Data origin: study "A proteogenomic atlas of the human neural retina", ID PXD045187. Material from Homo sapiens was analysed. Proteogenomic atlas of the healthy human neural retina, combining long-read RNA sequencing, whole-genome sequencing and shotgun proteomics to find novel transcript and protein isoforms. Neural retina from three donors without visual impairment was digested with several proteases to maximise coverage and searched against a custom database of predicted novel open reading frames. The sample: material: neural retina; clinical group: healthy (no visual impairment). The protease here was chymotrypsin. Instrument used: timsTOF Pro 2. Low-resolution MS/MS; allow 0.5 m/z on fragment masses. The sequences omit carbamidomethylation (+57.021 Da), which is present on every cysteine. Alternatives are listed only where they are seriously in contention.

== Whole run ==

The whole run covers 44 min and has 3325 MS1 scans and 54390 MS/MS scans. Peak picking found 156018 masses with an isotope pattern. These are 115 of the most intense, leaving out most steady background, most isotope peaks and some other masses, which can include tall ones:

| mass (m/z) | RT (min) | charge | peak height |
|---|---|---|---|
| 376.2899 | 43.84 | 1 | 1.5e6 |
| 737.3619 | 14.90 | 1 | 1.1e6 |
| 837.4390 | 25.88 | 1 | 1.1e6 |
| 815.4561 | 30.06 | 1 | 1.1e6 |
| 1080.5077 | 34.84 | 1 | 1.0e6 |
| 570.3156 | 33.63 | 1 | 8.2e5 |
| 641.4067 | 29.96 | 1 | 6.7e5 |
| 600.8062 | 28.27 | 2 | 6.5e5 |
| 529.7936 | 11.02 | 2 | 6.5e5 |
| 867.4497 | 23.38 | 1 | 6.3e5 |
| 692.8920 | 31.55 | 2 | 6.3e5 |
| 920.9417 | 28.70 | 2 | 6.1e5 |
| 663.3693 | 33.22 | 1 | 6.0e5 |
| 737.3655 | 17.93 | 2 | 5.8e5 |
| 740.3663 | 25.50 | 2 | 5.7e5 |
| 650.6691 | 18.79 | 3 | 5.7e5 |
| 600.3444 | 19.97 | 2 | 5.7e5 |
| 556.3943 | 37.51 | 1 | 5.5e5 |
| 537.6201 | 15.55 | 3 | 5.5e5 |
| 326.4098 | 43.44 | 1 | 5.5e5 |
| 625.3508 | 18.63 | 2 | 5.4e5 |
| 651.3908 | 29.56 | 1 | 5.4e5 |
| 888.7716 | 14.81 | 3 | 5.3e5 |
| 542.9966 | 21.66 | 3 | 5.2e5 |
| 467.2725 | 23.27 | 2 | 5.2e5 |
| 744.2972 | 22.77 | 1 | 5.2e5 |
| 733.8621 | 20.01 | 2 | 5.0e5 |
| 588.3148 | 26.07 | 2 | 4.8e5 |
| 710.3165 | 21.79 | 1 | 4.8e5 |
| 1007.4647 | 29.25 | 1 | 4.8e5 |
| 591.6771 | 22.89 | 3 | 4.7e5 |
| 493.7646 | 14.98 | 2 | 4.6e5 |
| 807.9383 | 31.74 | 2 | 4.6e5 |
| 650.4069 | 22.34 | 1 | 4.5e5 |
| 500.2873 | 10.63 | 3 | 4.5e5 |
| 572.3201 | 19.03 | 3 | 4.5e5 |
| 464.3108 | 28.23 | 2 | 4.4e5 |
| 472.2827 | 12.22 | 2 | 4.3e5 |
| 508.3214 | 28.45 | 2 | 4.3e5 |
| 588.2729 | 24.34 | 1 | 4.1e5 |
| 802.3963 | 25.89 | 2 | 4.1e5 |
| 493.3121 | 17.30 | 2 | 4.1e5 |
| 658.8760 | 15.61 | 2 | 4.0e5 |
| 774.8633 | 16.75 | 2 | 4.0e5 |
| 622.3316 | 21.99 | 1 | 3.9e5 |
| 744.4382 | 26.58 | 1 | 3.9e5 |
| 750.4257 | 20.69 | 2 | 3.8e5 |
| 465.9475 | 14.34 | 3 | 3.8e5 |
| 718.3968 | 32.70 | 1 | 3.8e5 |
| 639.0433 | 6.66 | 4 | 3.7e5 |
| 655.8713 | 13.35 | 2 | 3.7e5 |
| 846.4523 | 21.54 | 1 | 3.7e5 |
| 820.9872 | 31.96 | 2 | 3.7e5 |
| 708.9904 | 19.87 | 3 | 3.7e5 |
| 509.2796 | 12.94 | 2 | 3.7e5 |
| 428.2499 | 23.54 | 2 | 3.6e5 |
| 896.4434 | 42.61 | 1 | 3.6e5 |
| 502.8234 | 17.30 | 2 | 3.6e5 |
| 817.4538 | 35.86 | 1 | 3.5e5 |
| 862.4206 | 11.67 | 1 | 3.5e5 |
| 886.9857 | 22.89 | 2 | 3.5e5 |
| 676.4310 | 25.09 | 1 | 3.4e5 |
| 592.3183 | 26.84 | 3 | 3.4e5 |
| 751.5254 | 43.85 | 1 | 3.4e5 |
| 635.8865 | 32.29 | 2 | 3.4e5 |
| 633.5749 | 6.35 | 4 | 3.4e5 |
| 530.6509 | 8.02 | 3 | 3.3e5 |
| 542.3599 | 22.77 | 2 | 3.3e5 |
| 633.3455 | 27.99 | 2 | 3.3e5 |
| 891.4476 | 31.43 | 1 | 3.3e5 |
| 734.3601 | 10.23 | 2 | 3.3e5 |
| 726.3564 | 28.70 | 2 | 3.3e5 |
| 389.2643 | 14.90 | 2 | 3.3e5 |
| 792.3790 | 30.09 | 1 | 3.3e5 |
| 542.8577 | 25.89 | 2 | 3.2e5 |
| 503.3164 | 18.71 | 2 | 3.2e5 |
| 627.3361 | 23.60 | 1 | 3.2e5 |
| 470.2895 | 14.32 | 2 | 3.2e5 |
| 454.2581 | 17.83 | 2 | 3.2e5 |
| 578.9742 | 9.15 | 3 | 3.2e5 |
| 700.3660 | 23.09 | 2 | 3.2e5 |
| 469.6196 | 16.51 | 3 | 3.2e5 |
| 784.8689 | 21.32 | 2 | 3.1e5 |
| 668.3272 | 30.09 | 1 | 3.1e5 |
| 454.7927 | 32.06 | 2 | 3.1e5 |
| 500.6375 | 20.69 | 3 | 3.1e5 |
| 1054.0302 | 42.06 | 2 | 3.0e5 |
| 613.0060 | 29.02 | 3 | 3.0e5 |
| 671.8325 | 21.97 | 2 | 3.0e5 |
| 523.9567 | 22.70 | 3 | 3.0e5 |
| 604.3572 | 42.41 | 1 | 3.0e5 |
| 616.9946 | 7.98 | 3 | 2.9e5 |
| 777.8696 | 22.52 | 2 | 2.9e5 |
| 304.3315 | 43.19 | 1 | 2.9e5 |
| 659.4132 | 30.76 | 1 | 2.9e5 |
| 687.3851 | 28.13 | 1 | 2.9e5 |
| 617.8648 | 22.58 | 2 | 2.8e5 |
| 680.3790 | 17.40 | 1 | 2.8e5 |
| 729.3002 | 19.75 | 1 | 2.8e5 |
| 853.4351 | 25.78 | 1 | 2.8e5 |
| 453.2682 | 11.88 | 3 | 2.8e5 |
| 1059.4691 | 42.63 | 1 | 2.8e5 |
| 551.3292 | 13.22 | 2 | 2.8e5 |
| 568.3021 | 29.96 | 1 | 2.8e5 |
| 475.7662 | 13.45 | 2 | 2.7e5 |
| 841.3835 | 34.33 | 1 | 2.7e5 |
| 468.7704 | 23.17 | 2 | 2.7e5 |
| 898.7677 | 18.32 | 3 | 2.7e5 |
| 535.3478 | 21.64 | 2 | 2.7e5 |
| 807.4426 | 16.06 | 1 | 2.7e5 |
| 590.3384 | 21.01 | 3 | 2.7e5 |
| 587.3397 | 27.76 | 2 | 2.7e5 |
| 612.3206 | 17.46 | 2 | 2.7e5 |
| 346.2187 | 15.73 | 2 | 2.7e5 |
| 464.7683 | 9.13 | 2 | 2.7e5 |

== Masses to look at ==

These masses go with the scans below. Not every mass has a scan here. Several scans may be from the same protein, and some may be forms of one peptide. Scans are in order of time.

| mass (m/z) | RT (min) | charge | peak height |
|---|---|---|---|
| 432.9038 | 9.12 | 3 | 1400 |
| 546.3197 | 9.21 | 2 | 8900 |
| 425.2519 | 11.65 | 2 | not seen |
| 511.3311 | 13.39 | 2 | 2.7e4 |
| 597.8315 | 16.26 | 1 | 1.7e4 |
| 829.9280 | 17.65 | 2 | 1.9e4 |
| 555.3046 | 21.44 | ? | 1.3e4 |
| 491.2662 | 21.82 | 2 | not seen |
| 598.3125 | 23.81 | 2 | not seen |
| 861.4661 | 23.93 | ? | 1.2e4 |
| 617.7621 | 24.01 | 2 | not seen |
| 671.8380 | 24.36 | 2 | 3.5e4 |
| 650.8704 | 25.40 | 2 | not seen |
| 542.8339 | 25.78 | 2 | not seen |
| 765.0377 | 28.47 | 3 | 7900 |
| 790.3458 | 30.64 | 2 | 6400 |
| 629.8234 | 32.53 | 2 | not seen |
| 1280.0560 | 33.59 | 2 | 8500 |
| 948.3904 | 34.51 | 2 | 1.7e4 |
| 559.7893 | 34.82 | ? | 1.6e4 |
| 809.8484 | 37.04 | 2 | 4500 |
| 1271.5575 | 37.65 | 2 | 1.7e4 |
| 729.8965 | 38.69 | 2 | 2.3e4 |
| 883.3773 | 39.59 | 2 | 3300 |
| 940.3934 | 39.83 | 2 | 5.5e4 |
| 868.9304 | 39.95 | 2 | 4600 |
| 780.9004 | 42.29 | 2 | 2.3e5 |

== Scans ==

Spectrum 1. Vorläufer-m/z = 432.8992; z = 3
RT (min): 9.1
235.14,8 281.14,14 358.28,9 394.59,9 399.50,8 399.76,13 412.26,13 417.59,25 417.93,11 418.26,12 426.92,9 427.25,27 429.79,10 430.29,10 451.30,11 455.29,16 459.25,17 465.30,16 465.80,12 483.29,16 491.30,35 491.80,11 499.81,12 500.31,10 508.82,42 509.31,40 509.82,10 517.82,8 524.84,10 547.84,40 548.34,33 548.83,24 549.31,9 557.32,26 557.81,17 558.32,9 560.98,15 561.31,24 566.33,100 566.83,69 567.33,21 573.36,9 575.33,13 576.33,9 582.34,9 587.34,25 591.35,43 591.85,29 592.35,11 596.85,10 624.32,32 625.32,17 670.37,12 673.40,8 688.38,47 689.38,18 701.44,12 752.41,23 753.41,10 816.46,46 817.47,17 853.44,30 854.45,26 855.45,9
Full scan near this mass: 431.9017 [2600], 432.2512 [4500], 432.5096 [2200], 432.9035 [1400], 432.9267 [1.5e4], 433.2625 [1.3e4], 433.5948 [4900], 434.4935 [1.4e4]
Annotated peaks: 281.14 [y2 +DF], 567.33 [y5 +KSA], 624.32 [y6 +G], 752.41 [y7 +K], 853.44 [y8 +T], 491.30 [y9 2+ +K], 547.84 [y10 2+ +I], 591.35 [y11 2+ +S], 673.40 [b6], 429.79 [b8 2+ +GK], 508.82 [b10 2+ +SA], 566.33 [b11 2+ +D], 625.32 [y6 M+1], 753.41 [y7 M+1]
What it could be:
  DSIKTKGKSADF (confidence 99%)
Protein: Carbonic anhydrase 2 (CA2, P00918)

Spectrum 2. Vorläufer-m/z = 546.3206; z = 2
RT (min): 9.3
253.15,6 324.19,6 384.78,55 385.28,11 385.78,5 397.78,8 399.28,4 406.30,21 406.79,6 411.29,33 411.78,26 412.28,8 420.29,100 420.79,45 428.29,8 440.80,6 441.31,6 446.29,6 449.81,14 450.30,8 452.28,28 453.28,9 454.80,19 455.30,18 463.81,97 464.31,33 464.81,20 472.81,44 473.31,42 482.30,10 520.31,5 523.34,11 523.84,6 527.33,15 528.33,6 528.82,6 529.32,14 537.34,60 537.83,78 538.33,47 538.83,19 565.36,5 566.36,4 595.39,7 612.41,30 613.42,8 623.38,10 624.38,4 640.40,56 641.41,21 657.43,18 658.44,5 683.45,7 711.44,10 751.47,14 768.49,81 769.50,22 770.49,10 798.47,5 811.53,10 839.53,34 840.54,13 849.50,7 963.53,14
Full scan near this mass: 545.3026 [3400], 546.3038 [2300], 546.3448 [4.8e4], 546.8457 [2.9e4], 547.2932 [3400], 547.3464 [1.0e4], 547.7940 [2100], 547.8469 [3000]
Annotated peaks: 253.15 [y2 +SF], 324.19 [y3 +A], 452.28 [y4 +K], 565.36 [y5 +I], 849.50 [y7 +RQ], 963.53 [y8 +N], 482.30 [y8 2+], 399.28 [b3 +KNR], 527.33 [b4 +Q], 640.40 [b5 +I], 768.49 [b6 +K], 384.78 [b6 2+], 839.53 [b7 +A], 420.29 [b7 2+], 463.81 [b8 2+ +S], 623.38 [b5-NH3], 751.47 [b6-NH3], 537.34 [parent-H2O 2+], 453.28 [y4 M+1], 528.33 [b4 M+1], 624.38 [b5-NH3 M+1], 641.41 [b5 M+1], 769.50 [b6 M+1], 840.54 [b7 M+1]
What it could be:
  KNRQIKASF (confidence 99%)
Protein: Carbonic anhydrase 2 (CA2, P00918)

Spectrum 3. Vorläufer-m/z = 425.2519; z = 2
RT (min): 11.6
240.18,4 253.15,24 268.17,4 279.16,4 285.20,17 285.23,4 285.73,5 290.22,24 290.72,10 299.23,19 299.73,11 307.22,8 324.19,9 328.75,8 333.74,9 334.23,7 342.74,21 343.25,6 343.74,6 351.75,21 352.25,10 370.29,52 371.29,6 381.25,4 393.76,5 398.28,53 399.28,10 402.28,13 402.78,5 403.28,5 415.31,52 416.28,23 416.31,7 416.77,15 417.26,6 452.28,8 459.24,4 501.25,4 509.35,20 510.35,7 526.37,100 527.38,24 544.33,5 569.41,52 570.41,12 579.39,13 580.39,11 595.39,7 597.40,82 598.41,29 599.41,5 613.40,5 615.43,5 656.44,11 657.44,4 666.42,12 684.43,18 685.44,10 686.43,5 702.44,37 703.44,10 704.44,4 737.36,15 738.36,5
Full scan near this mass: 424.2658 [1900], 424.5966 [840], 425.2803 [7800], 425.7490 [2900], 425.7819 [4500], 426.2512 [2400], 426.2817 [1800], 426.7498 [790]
Compared with scan 2, the neutral mass is about 242.14 Da lighter. Recurring here: scan 2's y2, y3 and y4. Shifted by that mass: that scan's b4 to 285.20 (b2 here), b5 to 398.28 (b3 here), b6 to 526.37 (b4 here), b7 to 597.40 (b5 here).
Annotated peaks: 253.15 [y2 +SF], 324.19 [y3 +A], 452.28 [y4 +K], 285.20 [b2 +RQ], 398.28 [b3 +I], 526.37 [b4 +K], 597.40 [b5 +A], 684.43 [b6 +S], 268.17 [b2-NH3], 381.25 [b3-NH3], 509.35 [b4-NH3], 579.39 [b5-H2O], 666.42 [b6-H2O], 370.29 [a3], 656.44 [a6], 399.28 [b3 M+1], 510.35 [b4-NH3 M+1], 527.38 [b4 M+1], 598.41 [b5 M+1], 685.44 [b6 M+1]
What it could be:
  RQIKASF (confidence 99%)
Protein: Carbonic anhydrase 2 (CA2, P00918)

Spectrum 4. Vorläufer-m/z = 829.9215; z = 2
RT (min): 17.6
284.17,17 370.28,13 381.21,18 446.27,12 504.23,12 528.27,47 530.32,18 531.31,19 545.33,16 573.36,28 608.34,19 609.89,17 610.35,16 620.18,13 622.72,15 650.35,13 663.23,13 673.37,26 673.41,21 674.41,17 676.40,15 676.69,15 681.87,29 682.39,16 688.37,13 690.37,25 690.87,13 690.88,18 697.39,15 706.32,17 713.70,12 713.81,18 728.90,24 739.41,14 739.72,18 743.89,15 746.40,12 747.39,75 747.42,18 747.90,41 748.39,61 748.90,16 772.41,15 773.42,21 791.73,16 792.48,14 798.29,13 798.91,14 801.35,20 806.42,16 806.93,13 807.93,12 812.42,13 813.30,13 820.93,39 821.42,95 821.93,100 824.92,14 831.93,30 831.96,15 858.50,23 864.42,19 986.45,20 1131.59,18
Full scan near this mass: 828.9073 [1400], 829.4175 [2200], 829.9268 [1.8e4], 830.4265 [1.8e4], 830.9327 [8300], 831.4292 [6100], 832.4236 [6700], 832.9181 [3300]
Compared with scan 1, the neutral mass is about 362.15 Da heavier. Recurring here: that scan's b6. Shifted by that mass, divided by the ion's charge: scan 1's b11 2+ to 747.39 (b14 2+ here), y6 to 986.45 (y9 here), y10 2+ to 728.90 (y13 2+ here), y11 2+ to 772.41 (y14 2+ here).
Annotated peaks: 381.21 [y3 +TNF], 528.27 [y4 +F], 801.35 [y7 +SAD], 986.45 [y9 +GK], 608.34 [y11 2+ +TK], 728.90 [y13 2+ +IK], 772.41 [y14 2+ +S], 545.33 [b5], 673.37 [b6 +K], 858.50 [b8 +GK], 1131.59 [b11 +SAD], 747.39 [b14 2+ +FTN], 820.93 [parent-H2O 2+]
What it could be:
  DSIKTKGKSADFTNF (confidence 99%)
Protein: Carbonic anhydrase 2 (CA2, P00918)

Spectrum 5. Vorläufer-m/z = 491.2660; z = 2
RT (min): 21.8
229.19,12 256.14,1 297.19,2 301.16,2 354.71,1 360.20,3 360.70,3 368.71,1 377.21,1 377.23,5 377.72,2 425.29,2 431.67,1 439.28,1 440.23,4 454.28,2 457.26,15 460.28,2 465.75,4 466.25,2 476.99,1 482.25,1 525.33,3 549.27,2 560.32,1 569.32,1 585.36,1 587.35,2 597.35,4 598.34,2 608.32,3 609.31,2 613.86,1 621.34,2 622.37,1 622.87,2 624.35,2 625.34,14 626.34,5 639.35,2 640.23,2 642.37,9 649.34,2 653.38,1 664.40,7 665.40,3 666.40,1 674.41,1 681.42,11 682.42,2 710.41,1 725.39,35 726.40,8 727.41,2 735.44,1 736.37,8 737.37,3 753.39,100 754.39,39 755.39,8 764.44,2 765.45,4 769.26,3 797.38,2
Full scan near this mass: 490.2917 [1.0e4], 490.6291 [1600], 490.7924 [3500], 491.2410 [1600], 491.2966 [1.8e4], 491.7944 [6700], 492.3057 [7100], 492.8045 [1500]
Annotated peaks: 229.19 [y2 +PL], 525.33 [y5 +PAQ], 681.42 [y6 +R], 457.26 [b3 +NWR], 625.34 [b5 +PA], 753.39 [b6 +Q], 664.40 [y6-NH3], 440.23 [b3-NH3], 608.32 [b5-NH3], 736.37 [b6-NH3], 597.35 [a5], 725.39 [a6], 609.31 [b5-NH3 M+1], 626.34 [b5 M+1], 665.40 [y6-NH3 M+1], 682.42 [y6 M+1], 737.37 [b6-NH3 M+1], 754.39 [b6 M+1]
What it could be:
  NWRPAQPL (confidence 99%)
Protein: Carbonic anhydrase 2 (CA2, P00918)

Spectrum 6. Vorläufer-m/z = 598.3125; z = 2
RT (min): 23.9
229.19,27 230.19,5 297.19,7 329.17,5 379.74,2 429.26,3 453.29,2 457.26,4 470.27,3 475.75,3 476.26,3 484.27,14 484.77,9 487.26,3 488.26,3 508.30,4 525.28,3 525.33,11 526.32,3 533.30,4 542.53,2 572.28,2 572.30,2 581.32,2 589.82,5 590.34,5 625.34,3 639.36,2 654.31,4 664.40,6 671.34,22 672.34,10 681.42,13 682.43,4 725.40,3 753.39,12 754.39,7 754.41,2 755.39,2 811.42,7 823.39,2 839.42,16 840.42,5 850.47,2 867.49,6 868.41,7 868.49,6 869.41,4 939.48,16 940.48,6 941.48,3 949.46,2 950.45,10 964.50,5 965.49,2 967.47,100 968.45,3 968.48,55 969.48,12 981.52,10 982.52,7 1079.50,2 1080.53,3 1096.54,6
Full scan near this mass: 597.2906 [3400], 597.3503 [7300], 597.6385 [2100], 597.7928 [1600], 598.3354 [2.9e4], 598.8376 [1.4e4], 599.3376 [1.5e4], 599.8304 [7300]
Relative to scan 5, this peptide measures about 214.09 Da heavier. Shared peaks include scan 5's y2, y5 and y6. Shifted by that mass: that scan's b3 to 671.34 (b5 here), b5 to 839.42 (b7 here), b6 to 967.47 (b8 here).
Annotated peaks: 229.19 [y2 +PL], 525.33 [y5 +PAQ], 681.42 [y6 +R], 867.49 [y7 +W], 981.52 [y8 +N], 1096.54 [y9 +D], 329.17 [b3 +VDN], 671.34 [b5 +WR], 839.42 [b7 +PA], 967.47 [b8 +Q], 484.27 [b8 2+], 508.30 [y5-NH3], 664.40 [y6-NH3], 850.47 [y7-NH3], 964.50 [y8-NH3], 1079.50 [y9-NH3], 654.31 [b5-NH3], 949.46 [b8-H2O], 950.45 [b8-NH3], 487.26 [a4], 811.42 [a7], 939.48 [a8], 526.32 [y5 M+1], 672.34 [b5 M+1], 682.43 [y6 M+1], 840.42 [b7 M+1], 965.49 [y8-NH3 M+1], 968.45 [b8 M+1], 982.52 [y8 M+1]
What it could be:
  VDNWRPAQPL (confidence 99%)
Protein: Carbonic anhydrase 2 (CA2, P00918)

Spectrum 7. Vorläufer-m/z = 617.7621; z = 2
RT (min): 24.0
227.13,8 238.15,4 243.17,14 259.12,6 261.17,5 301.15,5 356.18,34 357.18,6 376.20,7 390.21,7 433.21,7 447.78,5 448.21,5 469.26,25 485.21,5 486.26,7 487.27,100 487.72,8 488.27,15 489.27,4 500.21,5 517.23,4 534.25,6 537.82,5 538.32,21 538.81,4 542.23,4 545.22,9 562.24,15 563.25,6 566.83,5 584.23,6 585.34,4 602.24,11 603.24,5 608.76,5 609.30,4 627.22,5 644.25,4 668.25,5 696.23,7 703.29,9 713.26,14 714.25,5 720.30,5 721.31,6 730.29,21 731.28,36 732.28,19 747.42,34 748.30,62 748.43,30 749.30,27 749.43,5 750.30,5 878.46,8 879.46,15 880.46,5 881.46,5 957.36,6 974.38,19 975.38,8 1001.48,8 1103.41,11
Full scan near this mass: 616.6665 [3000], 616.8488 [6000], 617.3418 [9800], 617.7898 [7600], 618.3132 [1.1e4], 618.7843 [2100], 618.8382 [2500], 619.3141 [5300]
Annotated peaks: 261.17 [y2 +EL], 390.21 [y3 +E], 487.27 [y4 +P], 376.20 [b3 +NFN], 433.21 [b4 +G], 562.24 [b5 +E], 748.30 [b7 +GE], 974.38 [b9 +PE], 1103.41 [b10 +E], 243.17 [y2-H2O], 469.26 [y4-H2O], 545.22 [b5-NH3], 602.24 [b6-NH3], 730.29 [b7-H2O], 731.28 [b7-NH3], 957.36 [b9-NH3], 534.25 [a5], 720.30 [a7], 608.76 [parent-H2O 2+], 563.25 [b5 M+1], 603.24 [b6-NH3 M+1], 732.28 [b7-NH3 M+1], 975.38 [b9 M+1]
What it could be:
  NFNGEGEPEEL (confidence 99%)
Protein: Carbonic anhydrase 2 (CA2, P00918)

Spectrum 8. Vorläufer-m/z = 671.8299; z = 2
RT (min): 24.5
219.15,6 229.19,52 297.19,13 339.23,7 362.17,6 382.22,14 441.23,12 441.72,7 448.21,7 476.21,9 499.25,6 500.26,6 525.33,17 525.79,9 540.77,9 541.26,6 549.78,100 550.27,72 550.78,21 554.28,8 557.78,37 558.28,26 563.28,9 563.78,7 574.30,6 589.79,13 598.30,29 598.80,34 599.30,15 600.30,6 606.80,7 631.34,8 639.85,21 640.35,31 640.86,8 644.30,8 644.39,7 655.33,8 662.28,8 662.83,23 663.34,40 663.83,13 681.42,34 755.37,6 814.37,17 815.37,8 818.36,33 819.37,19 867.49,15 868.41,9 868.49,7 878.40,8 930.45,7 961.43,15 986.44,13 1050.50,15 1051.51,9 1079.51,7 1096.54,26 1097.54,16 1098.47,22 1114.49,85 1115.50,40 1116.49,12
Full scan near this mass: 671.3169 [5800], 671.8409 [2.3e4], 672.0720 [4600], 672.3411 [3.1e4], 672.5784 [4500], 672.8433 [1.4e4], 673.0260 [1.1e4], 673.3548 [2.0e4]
Compared with scan 6, the neutral mass is about 147.03 Da heavier. Recurring here: scan 6's y2, y5, y6 and y7. Moved by the same mass, divided by the ion's charge: that scan's b3 to 476.21 (b4 here), b5 to 818.36 (b6 here), b7 to 986.44 (b8 here), b8 to 1114.49 (b9 here), b8 2+ to 557.78 (b9 2+ here).
Annotated peaks: 229.19 [y2 +PL], 525.33 [y5 +PAQ], 681.42 [y6 +R], 867.49 [y7 +W], 598.80 [y10 2+ +VDN], 362.17 [b3 +M[Oxidation]VD], 476.21 [b4 +N], 662.28 [b5 +W], 818.36 [b6 +R], 986.44 [b8 +PA], 1114.49 [b9 +Q], 557.78 [b9 2+], 339.23 [y3-H2O], 1079.51 [y9-NH3], 644.30 [b5-H2O], 219.15 [a2], 448.21 [a4], 1096.54 [y9 or b9-H2O], 662.83 [parent-H2O 2+], 819.37 [b6 M+1], 868.41 [y7 M+1], 1115.50 [b9 M+1]
What it could be:
  M[Oxidation]VDNWRPAQPL (confidence 99%)
Protein: Carbonic anhydrase 2 (CA2, P00918)

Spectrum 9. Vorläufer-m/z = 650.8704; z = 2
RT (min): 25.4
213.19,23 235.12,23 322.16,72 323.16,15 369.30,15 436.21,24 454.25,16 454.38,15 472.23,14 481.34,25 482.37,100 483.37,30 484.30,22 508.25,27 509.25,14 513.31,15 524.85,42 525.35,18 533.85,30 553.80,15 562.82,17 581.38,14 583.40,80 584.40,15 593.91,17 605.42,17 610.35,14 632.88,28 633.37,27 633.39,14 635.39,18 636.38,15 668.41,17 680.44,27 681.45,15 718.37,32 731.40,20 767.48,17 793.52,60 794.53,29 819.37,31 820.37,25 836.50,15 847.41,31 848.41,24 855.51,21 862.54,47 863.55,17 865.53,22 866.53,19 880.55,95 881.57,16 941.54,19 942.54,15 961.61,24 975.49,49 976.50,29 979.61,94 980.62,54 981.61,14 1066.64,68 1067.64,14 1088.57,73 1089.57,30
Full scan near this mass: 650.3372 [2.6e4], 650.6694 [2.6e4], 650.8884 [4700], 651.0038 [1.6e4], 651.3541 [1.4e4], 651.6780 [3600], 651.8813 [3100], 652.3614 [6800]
Annotated peaks: 235.12 [y2 +SE], 322.16 [y3 +S], 508.25 [y5 +SV], 718.37 [y7 +PI], 847.41 [y8 +E], 975.49 [y9 +K], 1088.57 [y10 +L], 213.19 [b2 +IV], 454.25 [b4 +LK], 583.40 [b5 +E], 680.44 [b6 +P], 793.52 [b7 +I], 880.55 [b8 +S], 979.61 [b9 +V], 1066.64 [b10 +S], 862.54 [b8-H2O], 961.61 [b9-H2O], 584.40 [b5 M+1], 681.45 [b6 M+1], 794.53 [b7 M+1], 881.57 [b8 M+1], 976.50 [y9 M+1], 980.62 [b9 M+1], 1067.64 [b10 M+1], 1089.57 [y10 M+1]
What it could be:
  IVLKEPISVSSE (confidence 99%)
Protein: Carbonic anhydrase 2 (CA2, P00918)

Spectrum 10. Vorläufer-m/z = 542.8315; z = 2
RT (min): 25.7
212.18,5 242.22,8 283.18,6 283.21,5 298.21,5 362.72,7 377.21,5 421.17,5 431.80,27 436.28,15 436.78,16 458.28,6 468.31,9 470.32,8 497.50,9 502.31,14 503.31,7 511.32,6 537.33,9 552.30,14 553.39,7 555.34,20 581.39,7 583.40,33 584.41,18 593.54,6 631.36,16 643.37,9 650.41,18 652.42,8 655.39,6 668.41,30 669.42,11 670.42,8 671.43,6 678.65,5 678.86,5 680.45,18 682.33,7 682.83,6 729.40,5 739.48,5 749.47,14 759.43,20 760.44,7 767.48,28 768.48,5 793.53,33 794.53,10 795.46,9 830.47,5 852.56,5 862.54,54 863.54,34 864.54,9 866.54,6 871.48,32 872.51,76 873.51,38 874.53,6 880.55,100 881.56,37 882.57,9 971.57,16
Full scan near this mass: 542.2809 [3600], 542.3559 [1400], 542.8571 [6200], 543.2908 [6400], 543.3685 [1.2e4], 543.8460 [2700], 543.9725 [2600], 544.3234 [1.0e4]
Relative to scan 9, this peptide measures about 216.08 Da lighter. Shared peaks include that scan's b5, b6, b7 and b8. Moved by the same mass: that scan's y7 to 502.31 (y5 here), y8 to 631.36 (y6 here), y9 to 759.43 (y7 here), y10 to 872.51 (y8 here).
Annotated peaks: 502.31 [y5], 631.36 [y6 +E], 759.43 [y7 +K], 872.51 [y8 +L], 436.78 [y8 2+], 971.57 [y9 +V], 583.40 [b5], 680.45 [b6 +P], 793.53 [b7 +I], 880.55 [b8 +S], 436.28 [b4-H2O], 862.54 [b8-H2O], 298.21 [a3], 652.42 [a6], 852.56 [a8], 760.44 [y7 M+1], 794.53 [b7 M+1], 863.54 [b8-H2O M+1], 873.51 [y8 M+1], 881.56 [b8 M+1]
What it could be:
  IVLKEPISVS (confidence 99%)
Protein: Carbonic anhydrase 2 (CA2, P00918)

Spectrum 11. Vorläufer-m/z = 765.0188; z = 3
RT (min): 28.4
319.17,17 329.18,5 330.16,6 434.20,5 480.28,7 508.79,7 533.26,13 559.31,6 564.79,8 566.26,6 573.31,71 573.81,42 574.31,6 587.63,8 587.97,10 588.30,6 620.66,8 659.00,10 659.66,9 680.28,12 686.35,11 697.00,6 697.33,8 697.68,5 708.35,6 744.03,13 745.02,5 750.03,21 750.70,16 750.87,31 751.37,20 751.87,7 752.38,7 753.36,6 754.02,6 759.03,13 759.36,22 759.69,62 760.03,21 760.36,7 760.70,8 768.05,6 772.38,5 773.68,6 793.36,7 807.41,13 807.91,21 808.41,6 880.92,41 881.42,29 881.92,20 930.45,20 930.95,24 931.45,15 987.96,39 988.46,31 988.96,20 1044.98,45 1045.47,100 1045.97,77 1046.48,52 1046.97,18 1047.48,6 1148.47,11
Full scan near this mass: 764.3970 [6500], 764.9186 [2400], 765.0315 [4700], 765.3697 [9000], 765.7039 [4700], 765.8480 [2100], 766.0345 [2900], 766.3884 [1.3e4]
Annotated peaks: 319.17 [y2 +NW], 434.20 [y3 +D], 533.26 [y4 +V], 680.28 [y5 +M[Oxidation]], 793.36 [y6 +L], 1148.47 [y9 +PEE], 330.16 [b5 2+], 480.28 [b8 2+ +NGE], 508.79 [b9 2+ +G], 573.31 [b10 2+ +E], 686.35 [b12 2+ +PE], 750.87 [b13 2+ +E], 807.41 [b14 2+ +L], 880.92 [b15 2+ +M[Oxidation]], 587.97 [b15 3+], 930.45 [b16 2+ +V], 987.96 [b17 2+ +D], 1045.47 [b18 2+ +N], 697.33 [b18 3+], 759.36 [parent-H2O 3+]
What it could be:
  RKLNFNGEGEPEELM[Oxidation]VDNW (confidence 99%)
Protein: Carbonic anhydrase 2 (CA2, P00918)

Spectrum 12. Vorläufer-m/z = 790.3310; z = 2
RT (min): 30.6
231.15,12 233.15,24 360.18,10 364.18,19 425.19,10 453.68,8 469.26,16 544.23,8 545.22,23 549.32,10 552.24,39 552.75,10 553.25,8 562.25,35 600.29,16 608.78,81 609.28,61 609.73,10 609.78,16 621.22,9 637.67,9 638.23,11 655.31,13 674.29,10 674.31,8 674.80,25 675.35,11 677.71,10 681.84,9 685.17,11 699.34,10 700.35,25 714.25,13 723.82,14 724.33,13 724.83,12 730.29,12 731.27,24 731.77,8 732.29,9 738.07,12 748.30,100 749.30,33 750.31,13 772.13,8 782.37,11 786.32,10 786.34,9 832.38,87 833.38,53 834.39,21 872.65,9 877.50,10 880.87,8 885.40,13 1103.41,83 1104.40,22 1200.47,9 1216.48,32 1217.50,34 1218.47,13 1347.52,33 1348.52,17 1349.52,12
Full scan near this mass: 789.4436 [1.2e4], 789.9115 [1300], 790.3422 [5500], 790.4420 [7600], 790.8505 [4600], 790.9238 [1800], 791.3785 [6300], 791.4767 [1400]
Compared with scan 7, the neutral mass is about 345.14 Da heavier. Shared peaks include that scan's b5, b7 and b10. Shifted by that mass: scan 7's y4 to 832.38 (y7 here).
Annotated peaks: 233.15 [y2 +VD], 364.18 [y3 +M], 832.38 [y7], 562.25 [b5], 748.30 [b7 +GE], 1103.41 [b10 +PEE], 1216.48 [b11 +L], 1347.52 [b12 +M], 544.23 [b5-H2O], 545.22 [b5-NH3], 730.29 [b7-H2O], 731.27 [b7-NH3], 749.30 [b7 M+1], 833.38 [y7 M+1], 1104.40 [b10 M+1], 1348.52 [b12 M+1]
What it could be:
  NFNGEGEPEELMVD (confidence 90%)
Protein: Carbonic anhydrase 2 (CA2, P00918)

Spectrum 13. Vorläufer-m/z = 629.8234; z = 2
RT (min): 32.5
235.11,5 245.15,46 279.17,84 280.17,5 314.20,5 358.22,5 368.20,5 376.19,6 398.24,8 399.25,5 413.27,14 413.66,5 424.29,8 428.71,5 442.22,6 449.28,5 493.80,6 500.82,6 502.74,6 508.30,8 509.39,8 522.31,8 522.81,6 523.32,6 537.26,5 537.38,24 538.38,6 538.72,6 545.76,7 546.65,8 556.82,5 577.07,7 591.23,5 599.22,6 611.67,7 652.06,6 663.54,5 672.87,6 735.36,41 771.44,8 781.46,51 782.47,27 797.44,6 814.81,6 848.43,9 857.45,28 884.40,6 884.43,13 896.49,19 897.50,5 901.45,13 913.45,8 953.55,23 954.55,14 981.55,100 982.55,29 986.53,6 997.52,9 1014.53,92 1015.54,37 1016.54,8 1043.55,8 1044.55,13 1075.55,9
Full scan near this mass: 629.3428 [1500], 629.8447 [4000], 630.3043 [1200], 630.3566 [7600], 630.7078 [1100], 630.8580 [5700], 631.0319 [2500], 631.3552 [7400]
Annotated peaks: 245.15 [y2 +PE], 358.22 [y3 +L], 781.46 [y7], 896.49 [y8 +D], 1043.55 [y9 +F], 522.31 [y9 2+], 901.45 [b8], 1014.53 [b9 +L], 771.44 [b7-NH3], 884.43 [b8-NH3], 997.52 [b9-NH3], 986.53 [a9], 782.47 [y7 M+1], 897.50 [y8 M+1], 1015.54 [b9 M+1]
What it could be:
  TNFDPRGLLPE (confidence 99%)
Protein: Carbonic anhydrase 2 (CA2, P00918)

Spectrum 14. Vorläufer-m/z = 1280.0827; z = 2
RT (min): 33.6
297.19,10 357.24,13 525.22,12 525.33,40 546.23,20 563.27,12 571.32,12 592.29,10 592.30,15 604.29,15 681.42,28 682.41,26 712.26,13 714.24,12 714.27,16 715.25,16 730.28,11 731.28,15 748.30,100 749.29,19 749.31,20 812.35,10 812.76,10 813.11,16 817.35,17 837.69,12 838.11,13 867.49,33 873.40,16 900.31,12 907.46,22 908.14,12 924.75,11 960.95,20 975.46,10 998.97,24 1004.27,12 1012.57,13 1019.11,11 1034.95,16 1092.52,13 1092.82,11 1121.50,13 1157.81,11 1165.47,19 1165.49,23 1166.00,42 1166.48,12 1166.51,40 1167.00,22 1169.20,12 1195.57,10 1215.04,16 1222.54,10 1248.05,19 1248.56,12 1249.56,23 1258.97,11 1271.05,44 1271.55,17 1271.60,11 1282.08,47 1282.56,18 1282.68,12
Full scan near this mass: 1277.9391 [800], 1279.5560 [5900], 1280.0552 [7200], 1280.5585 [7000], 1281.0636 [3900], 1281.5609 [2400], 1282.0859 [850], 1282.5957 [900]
Annotated peaks: 357.24 [y3 +QPL], 525.33 [y5 +PA], 681.42 [y6 +R], 867.49 [y7 +W], 1195.57 [y10 +VDN], 998.97 [y17 2+], 1222.54 [y21 2+], 748.30 [b7], 1166.00 [b20 2+], 730.28 [b7-H2O], 731.28 [b7-NH3], 817.35 [a8], 1271.05 [parent-H2O 2+], 749.29 [b7 M+1]
What it could be:
  NFNGEGEPEELM[Oxidation]VDNWRPAQPL via the M+1 peak (confidence 50%)
  NFN[Deamidated]GEGEPEELM[Oxidation]VDNWRPAQPL (confidence 30%)
  N[Deamidated]FNGEGEPEELM[Oxidation]VDNWRPAQPL (confidence 10%)
The extra dalton could be deamidation or an isotope peak.
Protein: Carbonic anhydrase 2 (CA2, P00918)

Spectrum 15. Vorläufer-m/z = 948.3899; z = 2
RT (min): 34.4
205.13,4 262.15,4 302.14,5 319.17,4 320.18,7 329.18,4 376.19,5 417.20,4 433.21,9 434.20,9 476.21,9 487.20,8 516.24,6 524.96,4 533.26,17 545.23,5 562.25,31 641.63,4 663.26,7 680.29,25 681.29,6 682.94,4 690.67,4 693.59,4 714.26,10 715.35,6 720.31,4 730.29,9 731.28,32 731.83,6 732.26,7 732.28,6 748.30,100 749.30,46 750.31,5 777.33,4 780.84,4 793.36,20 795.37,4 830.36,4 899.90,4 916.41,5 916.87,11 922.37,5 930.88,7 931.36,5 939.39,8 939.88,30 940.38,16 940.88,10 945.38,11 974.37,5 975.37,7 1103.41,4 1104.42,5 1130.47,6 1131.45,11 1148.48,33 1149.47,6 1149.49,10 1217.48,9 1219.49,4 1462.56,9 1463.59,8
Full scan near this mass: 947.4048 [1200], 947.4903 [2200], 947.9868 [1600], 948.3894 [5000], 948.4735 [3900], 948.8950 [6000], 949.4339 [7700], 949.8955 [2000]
Compared with scan 11, the neutral mass is about 397.27 Da lighter. The peaks in common include that scan's y2, y3, y4, y5, y6 and y9.
Annotated peaks: 205.13 [y1 +W], 319.17 [y2 +N], 434.20 [y3 +D], 533.26 [y4 +V], 680.29 [y5 +M[Oxidation]], 793.36 [y6 +L], 922.37 [y7 +E], 1148.48 [y9 +PE], 262.15 [b2 +NF], 376.19 [b3 +N], 433.21 [b4 +G], 562.25 [b5 +E], 748.30 [b7 +GE], 974.37 [b9 +PE], 1103.41 [b10 +E], 1462.56 [b13 +LM[Oxidation]V], 302.14 [y2-NH3], 417.20 [y3-NH3], 516.24 [y4-NH3], 663.26 [y5-NH3], 1130.47 [y9-H2O], 1131.45 [y9-NH3], 545.23 [b5-NH3], 730.29 [b7-H2O], 731.28 [b7-NH3], 720.31 [a7], 939.88 [parent-H2O 2+], 940.38 [parent-NH3 2+], 681.29 [y5 M+1], 749.30 [b7 M+1], 1149.47 [y9 M+1]
What it could be:
  NFNGEGEPEELM[Oxidation]VDNW (confidence 99%)
Protein: Carbonic anhydrase 2 (CA2, P00918)

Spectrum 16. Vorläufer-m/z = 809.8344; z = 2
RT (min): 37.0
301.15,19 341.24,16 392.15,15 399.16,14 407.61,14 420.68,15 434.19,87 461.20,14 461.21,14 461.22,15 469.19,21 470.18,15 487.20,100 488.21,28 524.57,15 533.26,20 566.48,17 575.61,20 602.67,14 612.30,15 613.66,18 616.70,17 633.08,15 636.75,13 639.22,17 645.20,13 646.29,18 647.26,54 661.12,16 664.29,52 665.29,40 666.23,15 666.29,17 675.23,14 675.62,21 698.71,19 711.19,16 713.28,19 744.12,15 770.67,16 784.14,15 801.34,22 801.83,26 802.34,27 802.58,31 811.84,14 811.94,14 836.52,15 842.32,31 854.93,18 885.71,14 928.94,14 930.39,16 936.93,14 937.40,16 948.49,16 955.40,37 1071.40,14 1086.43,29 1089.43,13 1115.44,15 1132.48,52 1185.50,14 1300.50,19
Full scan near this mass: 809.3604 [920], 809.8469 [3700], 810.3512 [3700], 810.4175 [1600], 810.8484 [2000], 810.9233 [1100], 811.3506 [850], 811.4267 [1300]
Compared with scan 15, the neutral mass is about 277.11 Da lighter. Recurring here: scan 15's y3 and y4. Moved by the same mass: scan 15's b13 to 1185.50 (b11 here).
Annotated peaks: 434.19 [y3 +DNW], 533.26 [y4 +V], 664.29 [y5 +M], 1132.48 [y9], 301.15 [b3 +NGE], 487.20 [b5 +GE], 713.28 [b7 +PE], 842.32 [b8 +E], 955.40 [b9 +L], 1086.43 [b10 +M], 1185.50 [b11 +V], 1300.50 [b12 +D], 646.29 [y5-H2O], 647.26 [y5-NH3], 1115.44 [y9-NH3], 469.19 [b5-H2O], 937.40 [b9-H2O], 488.21 [b5 M+1]
What it could be:
  NGEGEPEELMVDNW (confidence 99%)
Protein: Carbonic anhydrase 2 (CA2, P00918)

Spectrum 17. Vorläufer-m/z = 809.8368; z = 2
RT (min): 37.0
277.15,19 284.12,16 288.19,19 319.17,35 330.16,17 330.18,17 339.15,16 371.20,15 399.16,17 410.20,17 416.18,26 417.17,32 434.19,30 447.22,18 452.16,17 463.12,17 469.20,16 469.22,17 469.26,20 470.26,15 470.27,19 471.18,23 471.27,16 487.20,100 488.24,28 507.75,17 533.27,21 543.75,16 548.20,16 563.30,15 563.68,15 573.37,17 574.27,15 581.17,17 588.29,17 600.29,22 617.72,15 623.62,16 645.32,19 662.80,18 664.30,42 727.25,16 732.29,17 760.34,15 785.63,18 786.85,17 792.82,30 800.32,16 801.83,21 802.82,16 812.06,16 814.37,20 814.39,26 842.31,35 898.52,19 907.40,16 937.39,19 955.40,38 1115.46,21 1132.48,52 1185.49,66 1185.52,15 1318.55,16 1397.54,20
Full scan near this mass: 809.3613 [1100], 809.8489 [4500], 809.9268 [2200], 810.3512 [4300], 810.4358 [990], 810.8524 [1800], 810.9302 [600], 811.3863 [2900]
Same precursor as scan 16 and at about the same time. Recurring here: scan 16's b5, b8, b9, b11, y3, y4, y5 and y9.
Annotated peaks: 319.17 [y2 +NW], 434.19 [y3 +D], 533.27 [y4 +V], 664.30 [y5 +M], 1132.48 [y9], 1318.55 [y11 +GE], 487.20 [b5], 842.31 [b8 +PEE], 955.40 [b9 +L], 1185.49 [b11 +MV], 416.18 [y3-H2O], 417.17 [y3-NH3], 760.34 [y6-NH3], 1115.46 [y9-NH3], 284.12 [b3-NH3], 469.26 [b5-H2O], 937.39 [b9-H2O], 1397.54 [b13-NH3], 330.16 [a4], 814.37 [a8], 488.24 [b5 M+1]
What it could be:
  NGEGEPEELMVDNW (confidence 99%)
Protein: Carbonic anhydrase 2 (CA2, P00918)

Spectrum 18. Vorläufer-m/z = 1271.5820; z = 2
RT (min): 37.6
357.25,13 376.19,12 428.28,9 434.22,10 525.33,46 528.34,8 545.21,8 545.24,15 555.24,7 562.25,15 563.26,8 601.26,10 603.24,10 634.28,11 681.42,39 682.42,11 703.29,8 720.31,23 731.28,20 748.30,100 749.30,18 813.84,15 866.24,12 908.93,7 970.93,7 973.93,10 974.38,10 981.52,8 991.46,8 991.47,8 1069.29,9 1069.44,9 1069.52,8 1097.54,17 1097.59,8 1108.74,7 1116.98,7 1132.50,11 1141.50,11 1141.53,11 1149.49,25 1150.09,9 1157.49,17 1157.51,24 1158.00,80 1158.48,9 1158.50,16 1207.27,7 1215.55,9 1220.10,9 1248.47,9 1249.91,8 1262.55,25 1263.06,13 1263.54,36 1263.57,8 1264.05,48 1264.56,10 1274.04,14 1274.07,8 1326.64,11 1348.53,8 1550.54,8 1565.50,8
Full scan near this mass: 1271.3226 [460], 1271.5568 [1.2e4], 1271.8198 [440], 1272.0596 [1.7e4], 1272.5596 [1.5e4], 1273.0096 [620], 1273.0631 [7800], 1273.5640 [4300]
Compared with scan 12, this peptide measures about 962.50 Da heavier. Shared peaks include that scan's b5 and b7. Shifted by that mass: scan 12's y3 to 1326.64 (y11 here).
Annotated peaks: 357.25 [y3 +QPL], 428.28 [y4 +A], 525.33 [y5 +P], 681.42 [y6 +R], 981.52 [y8 +NW], 1326.64 [y11 +MVD], 991.47 [y17 2+], 1141.53 [y20 2+ +NGE], 376.19 [b3 +NFN], 562.25 [b5 +GE], 748.30 [b7 +GE], 974.38 [b9 +PE], 1158.00 [b20 2+], 545.24 [b5-NH3], 601.26 [b6-H2O], 731.28 [b7-NH3], 720.31 [a7], 1262.55 [parent-H2O 2+], 1263.54 [parent-NH3 2+], 682.42 [y6 M+1], 749.30 [b7 M+1]
What it could be:
  NFNGEGEPEELMVDNWRPAQPL (confidence 99%)
Protein: Carbonic anhydrase 2 (CA2, P00918)

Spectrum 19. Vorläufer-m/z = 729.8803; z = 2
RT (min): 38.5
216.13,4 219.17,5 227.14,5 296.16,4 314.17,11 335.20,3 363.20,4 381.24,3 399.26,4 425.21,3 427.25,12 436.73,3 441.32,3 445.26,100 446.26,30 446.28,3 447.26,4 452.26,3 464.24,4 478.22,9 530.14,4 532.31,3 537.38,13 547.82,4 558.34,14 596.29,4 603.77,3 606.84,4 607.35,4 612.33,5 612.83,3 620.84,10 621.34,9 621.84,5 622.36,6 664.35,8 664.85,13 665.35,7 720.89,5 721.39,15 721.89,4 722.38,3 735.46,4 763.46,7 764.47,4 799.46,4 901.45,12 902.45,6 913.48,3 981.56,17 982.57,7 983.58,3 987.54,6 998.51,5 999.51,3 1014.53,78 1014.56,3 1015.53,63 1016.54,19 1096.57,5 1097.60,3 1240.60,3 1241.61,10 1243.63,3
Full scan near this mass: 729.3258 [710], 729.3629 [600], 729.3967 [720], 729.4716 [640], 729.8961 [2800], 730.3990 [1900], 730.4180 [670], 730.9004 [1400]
Compared with scan 13, the neutral mass is about 200.11 Da heavier. Recurring here: that scan's b8 and b9. Shifted by that mass: scan 13's y2 to 445.26 (y4 here), y3 to 558.34 (y5 here), y7 to 981.56 (y9 here), y8 to 1096.57 (y10 here), y9 to 1243.63 (y11 here).
Annotated peaks: 219.17 [y2 +SL], 445.26 [y4 +PE], 558.34 [y5 +L], 981.56 [y9], 1096.57 [y10 +D], 1243.63 [y11 +F], 216.13 [b2 +TN], 363.20 [b3 +F], 478.22 [b4 +D], 901.45 [b8], 1014.53 [b9 +L], 1240.60 [b11 +PE], 620.84 [b11 2+], 427.25 [y4-H2O], 335.20 [a3], 720.89 [parent-H2O 2+], 446.26 [y4 M+1], 902.45 [b8 M+1], 982.57 [y9 M+1], 1097.60 [y10 M+1]
What it could be:
  TNFDPRGLLPESL (confidence 99%)
Protein: Carbonic anhydrase 2 (CA2, P00918)

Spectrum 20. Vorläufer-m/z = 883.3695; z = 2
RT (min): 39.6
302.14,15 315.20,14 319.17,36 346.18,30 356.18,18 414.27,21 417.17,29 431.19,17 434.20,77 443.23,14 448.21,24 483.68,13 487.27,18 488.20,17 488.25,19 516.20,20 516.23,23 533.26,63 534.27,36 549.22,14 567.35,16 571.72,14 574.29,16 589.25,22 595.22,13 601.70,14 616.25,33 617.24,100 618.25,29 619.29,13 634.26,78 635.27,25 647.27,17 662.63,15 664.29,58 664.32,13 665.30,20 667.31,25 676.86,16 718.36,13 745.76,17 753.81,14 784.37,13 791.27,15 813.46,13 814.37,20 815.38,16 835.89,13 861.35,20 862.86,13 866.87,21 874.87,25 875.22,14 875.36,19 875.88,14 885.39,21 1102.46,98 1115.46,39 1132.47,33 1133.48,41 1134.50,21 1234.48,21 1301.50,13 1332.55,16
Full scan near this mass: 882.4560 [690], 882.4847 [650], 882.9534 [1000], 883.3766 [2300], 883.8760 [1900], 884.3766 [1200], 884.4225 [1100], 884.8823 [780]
Against scan 17, this peptide measures about 147.07 Da heavier. Recurring here: that scan's y3, y4, y5 and y9. Shifted by that mass: scan 17's b5 to 634.26 (b6 here), b9 to 1102.46 (b10 here), b11 to 1332.55 (b12 here).
Annotated peaks: 434.20 [y3 +DNW], 533.26 [y4 +V], 664.29 [y5 +M], 1132.47 [y9], 448.21 [b4], 634.26 [b6 +GE], 1102.46 [b10], 1332.55 [b12 +MV], 417.17 [y3-NH3], 516.23 [y4-NH3], 647.27 [y5-NH3], 1115.46 [y9-NH3], 431.19 [b4-NH3], 487.27 [b5-H2O], 488.25 [b5-NH3], 616.25 [b6-H2O], 617.24 [b6-NH3], 302.14 [b3-NH3 or y2-NH3], 319.17 [y2 or b3], 618.25 [b6-NH3 M+1], 635.27 [b6 M+1]
What it could be:
  FNGEGEPEELMVDNW (confidence 90%)
Protein: Carbonic anhydrase 2 (CA2, P00918)

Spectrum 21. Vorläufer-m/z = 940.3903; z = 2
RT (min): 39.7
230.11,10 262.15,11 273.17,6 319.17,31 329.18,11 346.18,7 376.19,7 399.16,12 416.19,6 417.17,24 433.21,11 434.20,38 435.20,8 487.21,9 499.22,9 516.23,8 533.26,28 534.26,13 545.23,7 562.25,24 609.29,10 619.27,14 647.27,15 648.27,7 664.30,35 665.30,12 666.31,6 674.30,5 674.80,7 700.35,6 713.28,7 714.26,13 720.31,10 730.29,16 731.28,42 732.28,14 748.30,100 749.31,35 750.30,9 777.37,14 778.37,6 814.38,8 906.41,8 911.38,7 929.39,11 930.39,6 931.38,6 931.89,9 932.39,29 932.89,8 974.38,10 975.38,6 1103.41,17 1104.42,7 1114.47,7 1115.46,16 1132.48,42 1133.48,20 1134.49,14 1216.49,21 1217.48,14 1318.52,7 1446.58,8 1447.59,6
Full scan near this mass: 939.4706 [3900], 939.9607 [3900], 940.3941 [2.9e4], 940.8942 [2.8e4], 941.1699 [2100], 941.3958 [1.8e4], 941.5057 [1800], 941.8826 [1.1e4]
Against scan 15, the neutral mass is about 16.00 Da lighter. The peaks in common include that scan's b4, b5, b7, b9, b10, y2, y3 and y4. Moved by the same mass: scan 15's b13 to 1446.58, y5 to 664.30, y6 to 777.37, y7 to 906.41, y9 to 1132.48.
Annotated peaks: 319.17 [y2 +NW], 434.20 [y3 +D], 533.26 [y4 +V], 664.30 [y5 +M], 777.37 [y6 +L], 906.41 [y7 +E], 1132.48 [y9 +PE], 1318.52 [y11 +GE], 262.15 [b2 +NF], 376.19 [b3 +N], 433.21 [b4 +G], 562.25 [b5 +E], 619.27 [b6 +G], 748.30 [b7 +E], 974.38 [b9 +PE], 1103.41 [b10 +E], 1216.49 [b11 +L], 1446.58 [b13 +MV], 417.17 [y3-NH3], 516.23 [y4-NH3], 647.27 [y5-NH3], 1114.47 [y9-H2O], 1115.46 [y9-NH3], 545.23 [b5-NH3], 730.29 [b7-H2O], 731.28 [b7-NH3], 720.31 [a7], 435.20 [y3 M+1], 648.27 [y5-NH3 M+1], 665.30 [y5 M+1], 732.28 [b7-NH3 M+1], 749.31 [b7 M+1], 778.37 [y6 M+1], 975.38 [b9 M+1], 1104.42 [b10 M+1], 1133.48 [y9 M+1], 1217.48 [b11 M+1]
What it could be:
  NFNGEGEPEELMVDNW (confidence 99%)
Protein: Carbonic anhydrase 2 (CA2, P00918)

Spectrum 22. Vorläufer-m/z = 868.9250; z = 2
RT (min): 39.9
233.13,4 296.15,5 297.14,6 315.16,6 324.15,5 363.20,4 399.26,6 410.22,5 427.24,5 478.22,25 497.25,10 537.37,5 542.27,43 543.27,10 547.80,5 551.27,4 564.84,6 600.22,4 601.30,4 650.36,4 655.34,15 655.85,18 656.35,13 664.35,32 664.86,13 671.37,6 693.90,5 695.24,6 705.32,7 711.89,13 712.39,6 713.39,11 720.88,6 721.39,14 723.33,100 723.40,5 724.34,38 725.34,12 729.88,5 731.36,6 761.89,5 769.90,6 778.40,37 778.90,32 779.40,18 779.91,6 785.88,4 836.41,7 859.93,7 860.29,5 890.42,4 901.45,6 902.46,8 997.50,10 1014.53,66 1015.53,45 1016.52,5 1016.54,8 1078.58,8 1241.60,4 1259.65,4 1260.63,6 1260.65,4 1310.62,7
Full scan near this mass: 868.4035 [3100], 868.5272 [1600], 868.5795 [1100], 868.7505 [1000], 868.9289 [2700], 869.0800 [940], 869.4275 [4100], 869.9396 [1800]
Relative to scan 19, the neutral mass is about 278.09 Da heavier. Shared peaks include scan 19's b3, b4, b8 and b9. Shifted by that mass: scan 19's y2 to 497.25 (y4 here), y4 to 723.33 (y6 here), y5 to 836.41 (y7 here), y9 to 1259.65 (y11 here).
Annotated peaks: 297.14 [y2 +DY], 410.22 [y3 +L], 497.25 [y4 +S], 723.33 [y6 +PE], 836.41 [y7 +L], 1259.65 [y11], 363.20 [b3 +TNF], 478.22 [b4 +D], 731.36 [b6 +PR], 901.45 [b8 +GL], 1014.53 [b9 +L], 664.35 [b12 2+ +PES], 778.40 [b14 2+ +LD], 705.32 [y6-H2O], 1241.60 [y11-H2O], 713.39 [b6-H2O], 997.50 [b9-NH3], 1310.62 [b12-NH3], 655.34 [b12-H2O 2+], 711.89 [b13-H2O 2+], 859.93 [parent-H2O 2+], 1015.53 [b9 M+1]
What it could be:
  TNFDPRGLLPESLDY (confidence 99%)
Protein: Carbonic anhydrase 2 (CA2, P00918)

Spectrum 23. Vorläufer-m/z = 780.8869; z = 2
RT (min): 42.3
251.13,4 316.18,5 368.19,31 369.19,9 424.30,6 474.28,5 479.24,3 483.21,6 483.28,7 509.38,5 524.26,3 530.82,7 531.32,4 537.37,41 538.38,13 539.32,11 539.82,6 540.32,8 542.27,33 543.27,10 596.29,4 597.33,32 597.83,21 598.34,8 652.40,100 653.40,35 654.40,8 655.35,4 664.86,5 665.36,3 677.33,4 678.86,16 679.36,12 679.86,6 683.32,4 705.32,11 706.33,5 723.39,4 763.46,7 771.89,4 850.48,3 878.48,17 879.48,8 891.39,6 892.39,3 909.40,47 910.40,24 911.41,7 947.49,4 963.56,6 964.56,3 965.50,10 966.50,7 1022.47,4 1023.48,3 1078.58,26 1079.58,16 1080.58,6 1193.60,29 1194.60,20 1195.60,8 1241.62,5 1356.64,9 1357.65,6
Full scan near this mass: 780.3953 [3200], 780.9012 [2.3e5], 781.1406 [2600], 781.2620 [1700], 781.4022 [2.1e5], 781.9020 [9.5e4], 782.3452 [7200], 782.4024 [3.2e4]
Annotated peaks: 368.19 [y2 +YW], 483.28 [y3 +D], 596.29 [y4 +L], 683.32 [y5 +S], 909.40 [y7 +PE], 1022.47 [y8 +L], 723.39 [y12 2+], 369.19 [b3 +DPR], 539.32 [b5 +GL], 652.40 [b6 +L], 878.48 [b8 +PE], 965.50 [b9 +S], 1078.58 [b10 +L], 1193.60 [b11 +D], 597.33 [b11 2+], 1356.64 [b12 +Y], 678.86 [b12 2+], 665.36 [y5-H2O], 891.39 [y7-H2O], 947.49 [b9-H2O], 850.48 [a8], 771.89 [parent-H2O 2+], 653.40 [b6 M+1], 879.48 [b8 M+1], 892.39 [y7-H2O M+1], 910.40 [y7 M+1], 966.50 [b9 M+1], 1023.48 [y8 M+1], 1079.58 [b10 M+1], 1194.60 [b11 M+1], 1357.65 [b12 M+1]
What it could be:
  DPRGLLPESLDYW (confidence 99%)
Protein: Carbonic anhydrase 2 (CA2, P00918)

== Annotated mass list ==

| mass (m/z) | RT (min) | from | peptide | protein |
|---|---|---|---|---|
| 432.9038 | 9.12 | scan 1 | DSIKTKGKSADF | CA2 |
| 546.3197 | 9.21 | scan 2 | KNRQIKASF | CA2 |
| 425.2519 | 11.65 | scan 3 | RQIKASF | CA2 |
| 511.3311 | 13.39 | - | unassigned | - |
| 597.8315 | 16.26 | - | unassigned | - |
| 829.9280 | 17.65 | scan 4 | DSIKTKGKSADFTNF | CA2 |
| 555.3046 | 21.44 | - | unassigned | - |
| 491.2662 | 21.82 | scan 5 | NWRPAQPL | CA2 |
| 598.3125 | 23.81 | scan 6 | VDNWRPAQPL | CA2 |
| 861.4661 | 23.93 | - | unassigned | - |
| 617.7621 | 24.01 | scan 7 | NFNGEGEPEEL | CA2 |
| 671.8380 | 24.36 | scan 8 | M[Oxidation]VDNWRPAQPL | CA2 |
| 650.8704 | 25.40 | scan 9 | IVLKEPISVSSE | CA2 |
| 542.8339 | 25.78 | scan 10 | IVLKEPISVS | CA2 |
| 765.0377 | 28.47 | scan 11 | RKLNFNGEGEPEELM[Oxidation]VDNW | CA2 |
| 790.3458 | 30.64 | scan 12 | NFNGEGEPEELMVD | CA2 |
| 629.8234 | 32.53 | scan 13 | TNFDPRGLLPE | CA2 |
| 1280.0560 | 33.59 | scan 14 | NFNGEGEPEELM[Oxidation]VDNWRPAQPL via the M+1 peak (uncertain) | CA2 |
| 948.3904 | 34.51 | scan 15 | NFNGEGEPEELM[Oxidation]VDNW | CA2 |
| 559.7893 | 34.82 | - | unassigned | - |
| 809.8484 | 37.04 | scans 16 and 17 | NGEGEPEELMVDNW | CA2 |
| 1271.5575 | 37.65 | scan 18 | NFNGEGEPEELMVDNWRPAQPL | CA2 |
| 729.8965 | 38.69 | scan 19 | TNFDPRGLLPESL | CA2 |
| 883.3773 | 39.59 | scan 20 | FNGEGEPEELMVDNW | CA2 |
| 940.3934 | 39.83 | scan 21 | NFNGEGEPEELMVDNW | CA2 |
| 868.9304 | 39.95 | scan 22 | TNFDPRGLLPESLDY | CA2 |
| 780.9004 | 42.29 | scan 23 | DPRGLLPESLDYW | CA2 |

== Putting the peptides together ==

- Scans 1, 2, 3, 4, 5, 6, 7, 8, 9, 10, 11, 12, 13, 14, 15, 16, 17, 18, 19, 20, 21, 22 and 23: 20 peptides of Carbonic anhydrase 2 (CA2, P00918). These scans cover residues 164-191, 209-220 and 226-259 of its 260 residues.